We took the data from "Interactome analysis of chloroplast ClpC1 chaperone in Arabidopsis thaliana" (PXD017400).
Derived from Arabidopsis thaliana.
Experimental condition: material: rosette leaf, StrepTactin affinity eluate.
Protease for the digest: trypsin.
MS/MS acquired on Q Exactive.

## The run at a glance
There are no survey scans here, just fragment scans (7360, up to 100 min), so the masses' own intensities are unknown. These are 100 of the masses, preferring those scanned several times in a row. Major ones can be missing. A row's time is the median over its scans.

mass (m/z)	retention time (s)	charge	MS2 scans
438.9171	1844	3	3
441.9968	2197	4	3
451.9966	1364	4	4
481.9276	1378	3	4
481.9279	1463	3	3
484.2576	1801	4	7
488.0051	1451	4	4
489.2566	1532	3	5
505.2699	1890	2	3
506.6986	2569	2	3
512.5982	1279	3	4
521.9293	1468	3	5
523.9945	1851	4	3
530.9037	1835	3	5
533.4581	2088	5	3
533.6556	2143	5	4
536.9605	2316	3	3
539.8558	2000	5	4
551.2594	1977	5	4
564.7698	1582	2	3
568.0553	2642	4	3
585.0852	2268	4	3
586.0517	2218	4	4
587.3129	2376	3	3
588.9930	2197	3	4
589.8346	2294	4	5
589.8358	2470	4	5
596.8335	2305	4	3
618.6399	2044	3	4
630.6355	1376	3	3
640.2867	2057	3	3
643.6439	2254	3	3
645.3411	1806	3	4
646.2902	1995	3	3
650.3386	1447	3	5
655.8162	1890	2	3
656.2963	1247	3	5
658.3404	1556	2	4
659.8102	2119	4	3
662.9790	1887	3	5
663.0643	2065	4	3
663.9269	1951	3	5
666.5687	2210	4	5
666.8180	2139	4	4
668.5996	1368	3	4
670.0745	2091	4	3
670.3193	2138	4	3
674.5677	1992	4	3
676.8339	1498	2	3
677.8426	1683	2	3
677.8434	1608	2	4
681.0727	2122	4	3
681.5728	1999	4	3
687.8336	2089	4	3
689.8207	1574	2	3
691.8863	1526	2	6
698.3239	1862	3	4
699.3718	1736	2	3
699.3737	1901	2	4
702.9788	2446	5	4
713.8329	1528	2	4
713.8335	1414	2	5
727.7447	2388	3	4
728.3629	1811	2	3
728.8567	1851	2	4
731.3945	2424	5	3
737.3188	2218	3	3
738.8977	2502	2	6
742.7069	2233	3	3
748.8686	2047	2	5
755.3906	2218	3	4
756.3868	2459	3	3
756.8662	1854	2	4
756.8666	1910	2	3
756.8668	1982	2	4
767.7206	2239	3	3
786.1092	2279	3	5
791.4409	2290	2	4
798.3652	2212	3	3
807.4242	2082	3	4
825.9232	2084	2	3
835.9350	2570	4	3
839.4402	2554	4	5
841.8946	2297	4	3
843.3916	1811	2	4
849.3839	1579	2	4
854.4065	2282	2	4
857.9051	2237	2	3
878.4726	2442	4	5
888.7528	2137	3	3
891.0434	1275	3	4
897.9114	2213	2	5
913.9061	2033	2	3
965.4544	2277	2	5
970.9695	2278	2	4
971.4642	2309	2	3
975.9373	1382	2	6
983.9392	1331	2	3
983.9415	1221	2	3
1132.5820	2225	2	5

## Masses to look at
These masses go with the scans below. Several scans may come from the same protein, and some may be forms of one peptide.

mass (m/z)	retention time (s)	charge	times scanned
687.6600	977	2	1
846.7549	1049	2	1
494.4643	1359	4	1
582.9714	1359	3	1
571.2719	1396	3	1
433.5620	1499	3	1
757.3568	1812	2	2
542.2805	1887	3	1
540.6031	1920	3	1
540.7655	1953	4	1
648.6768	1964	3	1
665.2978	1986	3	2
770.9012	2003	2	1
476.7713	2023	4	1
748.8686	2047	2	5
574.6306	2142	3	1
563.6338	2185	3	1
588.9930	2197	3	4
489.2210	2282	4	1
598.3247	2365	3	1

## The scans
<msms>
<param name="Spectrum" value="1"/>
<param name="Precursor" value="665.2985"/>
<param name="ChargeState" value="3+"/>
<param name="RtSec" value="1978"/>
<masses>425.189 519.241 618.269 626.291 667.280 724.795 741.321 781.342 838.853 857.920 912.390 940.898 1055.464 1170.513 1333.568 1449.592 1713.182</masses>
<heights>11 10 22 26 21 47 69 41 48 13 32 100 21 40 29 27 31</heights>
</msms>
Plausible peptides:
1. IGFDLDYDEK(+57.02)DSSYNR (uncertain)
2. IGFDLDYDE(+57.02)KDSSYNR (outside chance)
Peak annotations (best match): y15++ at 940.898, y6+ at 741.321, y13++ at 838.853, y11++ at 724.795, y12++ at 781.342, y9+ at 1170.513, y14++ at 912.390, y10+ at 1333.568, y5+ at 626.291, y8+ at 1055.464, y10++ at 667.280, y8-H2O++ at 519.241

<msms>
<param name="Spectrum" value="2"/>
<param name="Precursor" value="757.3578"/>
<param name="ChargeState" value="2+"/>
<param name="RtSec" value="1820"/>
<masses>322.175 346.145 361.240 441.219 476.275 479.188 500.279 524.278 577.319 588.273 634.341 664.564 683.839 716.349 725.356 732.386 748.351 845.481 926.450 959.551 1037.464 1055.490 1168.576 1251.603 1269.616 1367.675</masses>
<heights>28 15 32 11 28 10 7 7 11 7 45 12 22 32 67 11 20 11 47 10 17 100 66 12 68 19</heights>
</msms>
Plausible peptides:
1. M(+15.99)PTLEEYGTN(+0.98)LTK (secure)
Peak annotations: y9+ at 1055.490, y11+ at 1269.616, prec-CH4SO++ at 725.356, y10+ at 1168.576, y8+ at 926.450, y6+ at 634.341, y3+ at 361.240, y4+ at 476.275, y12++ at 683.839, prec-H2O++ at 748.351, y9-H2O+ at 1037.464, b3+ at 346.145, y11-H2O+ at 1251.603, y5+ at 577.319, b4-H2O+ at 441.219, b5+ at 588.273

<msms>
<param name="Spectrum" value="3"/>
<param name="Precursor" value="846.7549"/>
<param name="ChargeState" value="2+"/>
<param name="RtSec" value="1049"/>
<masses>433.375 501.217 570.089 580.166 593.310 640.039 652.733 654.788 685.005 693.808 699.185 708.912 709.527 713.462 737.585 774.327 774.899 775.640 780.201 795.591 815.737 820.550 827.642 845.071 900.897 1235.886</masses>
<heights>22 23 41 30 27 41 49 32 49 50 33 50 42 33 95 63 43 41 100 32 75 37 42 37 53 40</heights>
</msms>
Plausible peptides: no reliable match

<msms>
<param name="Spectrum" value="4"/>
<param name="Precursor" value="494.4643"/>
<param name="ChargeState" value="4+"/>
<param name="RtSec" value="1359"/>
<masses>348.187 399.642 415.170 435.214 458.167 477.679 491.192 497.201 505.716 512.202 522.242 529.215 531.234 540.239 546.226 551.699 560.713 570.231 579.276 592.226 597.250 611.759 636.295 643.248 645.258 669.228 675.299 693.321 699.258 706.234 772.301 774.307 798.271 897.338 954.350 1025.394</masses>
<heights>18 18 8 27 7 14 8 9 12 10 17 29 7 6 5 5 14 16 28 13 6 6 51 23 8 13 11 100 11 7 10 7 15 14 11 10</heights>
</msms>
Plausible peptides:
1. MVGENNEVTANVGGGSSSNK with an aluminium ion in place of three protons (+23.958 Da) (unlocalised) (uncertain)
Peak annotations: y8+ at 693.321, y7+ at 636.295, y6+ at 579.276, y4+ at 435.214, y3+ at 348.187, b7+ at 798.271, b8+ at 897.338, b6+ at 669.228, y8-H2O+ at 675.299

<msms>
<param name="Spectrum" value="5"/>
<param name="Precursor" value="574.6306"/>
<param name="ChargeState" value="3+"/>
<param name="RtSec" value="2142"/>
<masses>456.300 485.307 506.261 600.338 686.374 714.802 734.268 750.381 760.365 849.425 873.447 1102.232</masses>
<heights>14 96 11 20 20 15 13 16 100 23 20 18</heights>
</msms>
Plausible peptides:
1. VDKITEYLC(+57.02)DPLQK (probable)
Peak annotations: y6+ at 760.365, y4+ at 485.307, b7+ at 849.425, y5+ at 600.338, b6+ at 686.374, y7+ at 873.447

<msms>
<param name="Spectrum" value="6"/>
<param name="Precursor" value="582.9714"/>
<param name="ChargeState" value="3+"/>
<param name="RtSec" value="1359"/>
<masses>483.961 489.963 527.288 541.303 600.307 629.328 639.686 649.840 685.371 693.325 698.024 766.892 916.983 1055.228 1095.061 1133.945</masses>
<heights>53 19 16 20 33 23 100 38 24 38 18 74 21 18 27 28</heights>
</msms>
Plausible peptides:
1. TIYAVSEGGVKDHVGSK (probable)
Peak annotations: y15++ at 766.892, y13++ at 649.840, y12++ at 600.307, y14++ at 685.371, y5+ at 527.288

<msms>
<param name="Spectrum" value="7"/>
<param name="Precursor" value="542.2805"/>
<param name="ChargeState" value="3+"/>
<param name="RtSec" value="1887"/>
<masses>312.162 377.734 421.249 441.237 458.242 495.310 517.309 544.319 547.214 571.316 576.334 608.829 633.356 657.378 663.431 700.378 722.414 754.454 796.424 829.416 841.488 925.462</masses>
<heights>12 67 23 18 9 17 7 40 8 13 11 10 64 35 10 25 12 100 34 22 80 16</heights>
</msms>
Plausible peptides:
1. KMPTLEEYGTNLTK (probable)
Peak annotations: y6+ at 633.356, y7+ at 796.424, b6+ at 700.378, b7+ at 829.416, internal PTLE at 441.237, y8+ at 925.462, b5+ at 571.316, y5+ at 576.334, b4+ at 458.242

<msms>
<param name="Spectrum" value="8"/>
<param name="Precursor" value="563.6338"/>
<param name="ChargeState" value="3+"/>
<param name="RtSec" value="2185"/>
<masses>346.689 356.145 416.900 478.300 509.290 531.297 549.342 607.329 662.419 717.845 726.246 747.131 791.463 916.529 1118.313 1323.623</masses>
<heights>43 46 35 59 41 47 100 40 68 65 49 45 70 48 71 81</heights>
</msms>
Plausible peptides:
1. ANKVGDSPEEIAAFLK (probable)
Peak annotations: y5+ at 549.342, y7+ at 791.463, y6+ at 662.419, y4+ at 478.300, internal PEE at 356.145, y9++ at 509.290

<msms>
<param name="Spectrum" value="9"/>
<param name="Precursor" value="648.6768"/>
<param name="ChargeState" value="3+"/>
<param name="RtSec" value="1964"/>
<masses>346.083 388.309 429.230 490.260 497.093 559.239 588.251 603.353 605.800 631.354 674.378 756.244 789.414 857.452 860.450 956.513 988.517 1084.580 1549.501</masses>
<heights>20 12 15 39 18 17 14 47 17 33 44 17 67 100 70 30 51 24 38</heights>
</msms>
Plausible peptides:
1. KVLLDC(+57.02)GAVQADALTVDR (probable)
Peak annotations: b8+ at 857.452, y8+ at 860.450, y7+ at 789.414, y9+ at 988.517, y5+ at 603.353, y6+ at 674.378, y4+ at 490.260, b9+ at 956.513, b10+ at 1084.580, b8++ at 429.230

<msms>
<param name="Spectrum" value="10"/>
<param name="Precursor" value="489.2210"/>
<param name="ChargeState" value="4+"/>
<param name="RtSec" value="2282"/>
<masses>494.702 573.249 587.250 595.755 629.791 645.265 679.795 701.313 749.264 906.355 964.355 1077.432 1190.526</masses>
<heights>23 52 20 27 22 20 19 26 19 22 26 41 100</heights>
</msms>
Plausible peptides: no reliable match

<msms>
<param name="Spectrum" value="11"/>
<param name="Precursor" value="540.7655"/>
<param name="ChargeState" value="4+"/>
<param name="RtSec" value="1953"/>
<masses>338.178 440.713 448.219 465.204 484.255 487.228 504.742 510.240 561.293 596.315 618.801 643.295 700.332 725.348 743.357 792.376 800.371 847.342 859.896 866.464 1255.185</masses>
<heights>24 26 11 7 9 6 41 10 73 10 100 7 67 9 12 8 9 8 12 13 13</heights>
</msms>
Plausible peptides:
1. EALKN(+0.98)GFYDLQAARDEYR (probable)
Peak annotations: y10++ at 618.801, y9++ at 561.293, y11++ at 700.332, y8++ at 504.742, y7++ at 440.713, y2+ at 338.178, y14++ at 859.896, internal KN(+0.98)GF at 448.219, b6-H2O+ at 596.315, y6-NH3+ at 792.376

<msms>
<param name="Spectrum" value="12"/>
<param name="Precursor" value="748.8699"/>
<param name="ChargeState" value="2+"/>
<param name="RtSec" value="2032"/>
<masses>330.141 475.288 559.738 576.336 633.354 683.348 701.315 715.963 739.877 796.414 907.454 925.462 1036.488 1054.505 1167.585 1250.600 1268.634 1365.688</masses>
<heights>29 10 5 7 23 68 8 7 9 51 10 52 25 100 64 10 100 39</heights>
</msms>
Relative to scan 7, this peptide measures about 128.09 Da lighter. Shared peaks include that scan's y5+, y6+, y7+ and y8+. Moved by the same mass: scan 7's b7+ to 701.315 (b6+ here).
Plausible peptides:
1. MPTLEEYGTNLTK (secure)
Peak annotations: y9+ at 1054.505, y11+ at 1268.634, y12++ at 683.348, y10+ at 1167.585, y8+ at 925.462, y7+ at 796.414, y12+ at 1365.688, y9-H2O+ at 1036.488, y6+ at 633.354, y4+ at 475.288, y8-H2O+ at 907.454, b6+ at 701.315, y5+ at 576.336

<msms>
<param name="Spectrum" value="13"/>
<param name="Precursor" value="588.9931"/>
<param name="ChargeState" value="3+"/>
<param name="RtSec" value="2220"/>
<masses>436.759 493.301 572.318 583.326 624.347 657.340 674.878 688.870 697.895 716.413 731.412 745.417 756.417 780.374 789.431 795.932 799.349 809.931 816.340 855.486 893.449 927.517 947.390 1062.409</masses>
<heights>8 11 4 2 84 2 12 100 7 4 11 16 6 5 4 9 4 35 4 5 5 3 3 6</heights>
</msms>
Plausible peptides:
1. RRPYTVVLFDEIEK (probable)
Peak annotations: b11++ at 688.870, b10++ at 624.347, b13++ at 809.931, b12++ at 745.417, b8++ at 493.301, y13-H2O++ at 795.932, b7++ at 436.759, b6-NH3+ at 756.417, b7-NH3+ at 855.486, y6+ at 780.374, b5-NH3+ at 657.340

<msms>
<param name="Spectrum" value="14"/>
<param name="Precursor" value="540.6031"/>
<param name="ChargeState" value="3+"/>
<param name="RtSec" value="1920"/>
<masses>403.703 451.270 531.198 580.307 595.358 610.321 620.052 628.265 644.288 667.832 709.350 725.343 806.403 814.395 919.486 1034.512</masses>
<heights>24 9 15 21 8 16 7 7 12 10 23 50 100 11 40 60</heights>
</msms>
Plausible peptides:
1. GIDDGKDLPEEYLR (secure)
Peak annotations: y6+ at 806.403, y8+ at 1034.512, y12++ at 725.343, y7+ at 919.486, y6++ at 403.703, y5+ at 709.350, y4+ at 580.307, y10++ at 610.321, b8+ at 814.395, y11++ at 667.832, y3+ at 451.270

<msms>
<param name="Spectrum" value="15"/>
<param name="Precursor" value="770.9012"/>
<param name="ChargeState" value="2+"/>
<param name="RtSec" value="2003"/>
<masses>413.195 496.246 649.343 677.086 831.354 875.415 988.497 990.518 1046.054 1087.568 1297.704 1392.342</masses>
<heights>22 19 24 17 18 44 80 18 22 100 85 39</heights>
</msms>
Plausible peptides:
1. DQPIVLGNMVNNAR (probable)
Peak annotations: y10+ at 1087.568, y12+ at 1297.704, y9+ at 988.497, y8+ at 875.415

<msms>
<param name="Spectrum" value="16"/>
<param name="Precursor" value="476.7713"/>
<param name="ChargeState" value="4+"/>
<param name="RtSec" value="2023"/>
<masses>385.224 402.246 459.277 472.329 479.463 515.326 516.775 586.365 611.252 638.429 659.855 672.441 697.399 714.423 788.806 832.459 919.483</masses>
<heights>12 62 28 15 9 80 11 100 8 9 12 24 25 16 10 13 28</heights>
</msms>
Plausible peptides:
1. FKKDEAISIGTQALNLR (probable)
Peak annotations: y5+ at 586.365, y4+ at 515.326, y3+ at 402.246, b8+ at 919.483, y6-NH3+ at 697.399, y6+ at 714.423, b7+ at 832.459, y3-NH3+ at 385.224, b12++ at 659.855

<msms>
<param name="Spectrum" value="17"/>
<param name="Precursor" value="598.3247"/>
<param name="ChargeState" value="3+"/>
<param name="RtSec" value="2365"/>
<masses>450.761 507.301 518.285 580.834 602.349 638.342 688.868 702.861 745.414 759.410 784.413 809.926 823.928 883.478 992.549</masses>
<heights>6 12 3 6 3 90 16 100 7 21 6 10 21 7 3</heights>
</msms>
Plausible peptides:
1. (+27.99)-RRPYTVVLFDEIEK (uncertain)
Peak annotations: b11++ at 702.861, b10++ at 638.342, b12++ at 759.410, b13++ at 823.928, b8++ at 507.301, b7-NH3+ at 883.478, b9++ at 580.834, b6-NH3+ at 784.413, b7++ at 450.761, y4+ at 518.285, y8+ at 992.549

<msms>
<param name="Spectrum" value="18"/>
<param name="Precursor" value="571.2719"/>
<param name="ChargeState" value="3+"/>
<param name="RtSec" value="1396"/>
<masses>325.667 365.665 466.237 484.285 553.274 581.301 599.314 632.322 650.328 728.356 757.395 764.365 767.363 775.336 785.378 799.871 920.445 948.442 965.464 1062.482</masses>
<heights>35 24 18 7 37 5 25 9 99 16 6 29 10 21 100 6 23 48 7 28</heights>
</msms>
Plausible peptides:
1. ERVVDEGYNPSYGAR (secure)
Peak annotations: b7+ at 785.378, y6+ at 650.328, b8+ at 948.442, y5+ at 553.274, y6++ at 325.667, y7+ at 764.365, b9+ at 1062.482, b5+ at 599.314, a8+ at 920.445, y4+ at 466.237, b6+ at 728.356, b7-H2O+ at 767.363, y6-H2O+ at 632.322, b4+ at 484.285, b5-H2O+ at 581.301

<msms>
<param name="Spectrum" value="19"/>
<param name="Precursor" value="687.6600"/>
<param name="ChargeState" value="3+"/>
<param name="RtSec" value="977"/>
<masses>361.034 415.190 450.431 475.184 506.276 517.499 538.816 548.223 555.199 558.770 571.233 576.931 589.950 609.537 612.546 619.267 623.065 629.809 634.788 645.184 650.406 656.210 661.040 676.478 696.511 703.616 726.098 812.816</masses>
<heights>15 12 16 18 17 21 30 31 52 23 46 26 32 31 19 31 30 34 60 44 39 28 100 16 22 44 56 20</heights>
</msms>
Plausible peptides: not identified

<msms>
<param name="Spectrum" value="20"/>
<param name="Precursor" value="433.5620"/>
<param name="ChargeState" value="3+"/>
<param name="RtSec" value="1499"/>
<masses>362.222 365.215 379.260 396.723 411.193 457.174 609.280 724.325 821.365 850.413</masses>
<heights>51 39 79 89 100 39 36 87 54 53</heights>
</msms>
Plausible peptides:
1. KLHVPDEDFAK (probable)
Peak annotations: y7++ at 411.193, y6+ at 724.325, y7+ at 821.365, b3-NH3+ at 362.222, y3+ at 365.215, y5+ at 609.280

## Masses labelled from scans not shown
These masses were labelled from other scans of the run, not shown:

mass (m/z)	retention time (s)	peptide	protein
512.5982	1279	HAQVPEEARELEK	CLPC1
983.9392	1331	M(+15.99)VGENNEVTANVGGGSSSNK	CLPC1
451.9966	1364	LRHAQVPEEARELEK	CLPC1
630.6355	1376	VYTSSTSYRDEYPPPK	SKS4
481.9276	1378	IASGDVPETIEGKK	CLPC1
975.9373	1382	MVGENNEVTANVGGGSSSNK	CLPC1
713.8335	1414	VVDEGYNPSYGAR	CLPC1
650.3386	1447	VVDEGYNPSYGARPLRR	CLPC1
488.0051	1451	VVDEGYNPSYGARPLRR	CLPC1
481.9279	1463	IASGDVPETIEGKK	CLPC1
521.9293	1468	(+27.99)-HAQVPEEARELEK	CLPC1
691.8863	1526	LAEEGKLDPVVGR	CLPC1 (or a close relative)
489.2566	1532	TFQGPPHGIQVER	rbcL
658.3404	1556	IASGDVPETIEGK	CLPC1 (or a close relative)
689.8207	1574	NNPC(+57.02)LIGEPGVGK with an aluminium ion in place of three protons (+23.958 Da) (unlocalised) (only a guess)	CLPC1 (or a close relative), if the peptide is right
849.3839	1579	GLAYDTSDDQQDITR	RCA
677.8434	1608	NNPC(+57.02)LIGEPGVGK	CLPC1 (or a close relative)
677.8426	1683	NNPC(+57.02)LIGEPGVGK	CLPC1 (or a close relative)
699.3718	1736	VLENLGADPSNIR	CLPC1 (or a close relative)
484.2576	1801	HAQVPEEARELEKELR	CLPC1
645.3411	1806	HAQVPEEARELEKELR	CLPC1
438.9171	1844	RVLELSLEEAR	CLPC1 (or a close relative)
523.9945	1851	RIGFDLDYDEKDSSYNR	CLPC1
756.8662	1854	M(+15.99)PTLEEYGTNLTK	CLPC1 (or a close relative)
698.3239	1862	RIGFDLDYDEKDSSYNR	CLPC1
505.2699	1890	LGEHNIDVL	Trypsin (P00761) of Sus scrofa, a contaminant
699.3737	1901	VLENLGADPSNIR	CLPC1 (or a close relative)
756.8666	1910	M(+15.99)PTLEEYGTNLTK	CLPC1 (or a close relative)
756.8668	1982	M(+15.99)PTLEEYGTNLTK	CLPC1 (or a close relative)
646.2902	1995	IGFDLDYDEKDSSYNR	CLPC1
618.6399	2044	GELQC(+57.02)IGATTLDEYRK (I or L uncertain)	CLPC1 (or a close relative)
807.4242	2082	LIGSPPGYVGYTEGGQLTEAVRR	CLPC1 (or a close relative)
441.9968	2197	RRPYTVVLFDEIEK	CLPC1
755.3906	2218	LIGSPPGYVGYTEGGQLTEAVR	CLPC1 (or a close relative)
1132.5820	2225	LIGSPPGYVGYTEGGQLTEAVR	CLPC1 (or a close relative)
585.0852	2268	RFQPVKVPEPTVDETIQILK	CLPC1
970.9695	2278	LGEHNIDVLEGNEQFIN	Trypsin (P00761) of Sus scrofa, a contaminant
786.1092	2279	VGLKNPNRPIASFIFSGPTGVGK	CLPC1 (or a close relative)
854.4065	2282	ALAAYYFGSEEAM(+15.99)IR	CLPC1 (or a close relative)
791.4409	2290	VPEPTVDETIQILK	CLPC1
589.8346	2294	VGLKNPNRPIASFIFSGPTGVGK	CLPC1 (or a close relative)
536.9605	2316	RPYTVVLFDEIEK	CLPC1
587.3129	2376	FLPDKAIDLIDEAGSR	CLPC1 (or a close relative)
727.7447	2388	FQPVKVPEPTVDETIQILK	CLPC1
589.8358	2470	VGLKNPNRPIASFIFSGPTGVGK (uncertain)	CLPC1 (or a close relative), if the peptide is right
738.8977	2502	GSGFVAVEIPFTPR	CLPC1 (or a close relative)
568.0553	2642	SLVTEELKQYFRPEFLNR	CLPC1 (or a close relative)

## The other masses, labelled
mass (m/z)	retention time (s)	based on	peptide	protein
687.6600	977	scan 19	unlabelled	-
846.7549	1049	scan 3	unlabelled	-
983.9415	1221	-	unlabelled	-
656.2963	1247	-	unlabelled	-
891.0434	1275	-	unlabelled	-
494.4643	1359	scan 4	MVGENNEVTANVGGGSSSNK + an aluminium ion in place of three protons (+23.958 Da) (site open) (only a guess)	CLPC1, if the peptide is right
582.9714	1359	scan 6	TIYAVSEGGVKDHVGSK	CSI1
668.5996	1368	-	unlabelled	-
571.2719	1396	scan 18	ERVVDEGYNPSYGAR	CLPC1
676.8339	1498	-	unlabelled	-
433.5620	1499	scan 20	KLHVPDEDFAK	UBP13
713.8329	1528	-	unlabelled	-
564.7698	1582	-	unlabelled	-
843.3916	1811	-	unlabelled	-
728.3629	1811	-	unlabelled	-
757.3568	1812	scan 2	M(+15.99)PTLEEYGTN(+0.98)LTK	CLPC1 (or a close relative)
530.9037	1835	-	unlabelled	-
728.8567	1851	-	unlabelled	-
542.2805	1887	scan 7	KMPTLEEYGTNLTK	CLPC1 (or a close relative)
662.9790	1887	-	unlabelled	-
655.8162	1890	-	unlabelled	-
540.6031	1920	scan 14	GIDDGKDLPEEYLR	BIG3
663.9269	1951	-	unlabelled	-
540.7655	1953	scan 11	EALKN(+0.98)GFYDLQAARDEYR	At1g09620
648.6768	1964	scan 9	KVLLDC(+57.02)GAVQADALTVDR	ARA1
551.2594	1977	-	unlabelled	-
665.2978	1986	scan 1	IGFDLDYDEK(+57.02)DSSYNR (uncertain)	CLPC1, if the peptide is right
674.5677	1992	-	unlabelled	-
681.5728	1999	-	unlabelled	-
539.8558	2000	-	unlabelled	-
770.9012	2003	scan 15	DQPIVLGNMVNNAR	CSI1
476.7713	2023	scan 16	FKKDEAISIGTQALNLR	At1g09620
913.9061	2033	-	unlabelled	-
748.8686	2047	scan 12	MPTLEEYGTNLTK	CLPC1 (or a close relative)
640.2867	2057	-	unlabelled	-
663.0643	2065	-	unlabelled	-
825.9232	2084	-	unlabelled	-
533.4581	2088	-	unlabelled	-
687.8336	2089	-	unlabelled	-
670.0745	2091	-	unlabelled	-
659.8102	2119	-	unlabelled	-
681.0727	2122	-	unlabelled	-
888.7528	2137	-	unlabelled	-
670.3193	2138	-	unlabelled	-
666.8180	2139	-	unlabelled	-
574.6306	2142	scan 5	VDKITEYLC(+57.02)DPLQK	BETAB-AD (or a close relative)
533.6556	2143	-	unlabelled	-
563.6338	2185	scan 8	ANKVGDSPEEIAAFLK	BIG3
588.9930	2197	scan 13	RRPYTVVLFDEIEK	CLPC1
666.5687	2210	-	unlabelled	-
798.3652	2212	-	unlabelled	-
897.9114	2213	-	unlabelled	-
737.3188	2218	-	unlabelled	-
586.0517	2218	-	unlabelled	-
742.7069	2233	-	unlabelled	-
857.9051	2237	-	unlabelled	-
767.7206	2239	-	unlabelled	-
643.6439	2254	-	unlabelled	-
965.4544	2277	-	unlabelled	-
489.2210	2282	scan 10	unlabelled	-
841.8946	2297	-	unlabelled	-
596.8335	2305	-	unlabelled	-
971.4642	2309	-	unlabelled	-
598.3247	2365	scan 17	(+27.99)-RRPYTVVLFDEIEK (only a guess)	CLPC1, if the peptide is right
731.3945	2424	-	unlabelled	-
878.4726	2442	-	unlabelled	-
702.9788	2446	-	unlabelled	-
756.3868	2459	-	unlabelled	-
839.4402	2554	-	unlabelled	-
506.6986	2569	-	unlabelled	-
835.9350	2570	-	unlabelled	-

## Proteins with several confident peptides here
- Scans 2, 7, 12, 13 and 18: 4 peptides of Chaperone protein ClpC1, chloroplastic (CLPC1, Q9FI56). These scans cover residues 253-266, 708-721 and 852-866 of its 929 residues. 2 of the peptides could also come from a close relative. Scans 1, 4 and 17 may belong here too.
- Scans 6 and 15: 2 peptides of Protein CELLULOSE SYNTHASE INTERACTIVE 1 (CSI1, F4IIM1). These scans cover residues 170-186 and 908-921 of its 2150 residues.
- Scans 8 and 14: 2 peptides of Brefeldin A-inhibited guanine nucleotide-exchange protein 3 (BIG3, Q9LPC5). These scans cover residues 633-648 and 766-779 of its 1750 residues.
- Scans 11 and 16: 2 peptides of Leucine--tRNA ligase, cytoplasmic (At1g09620, F4I116). These scans cover residues 818-835 and 1005-1021 of its 1091 residues.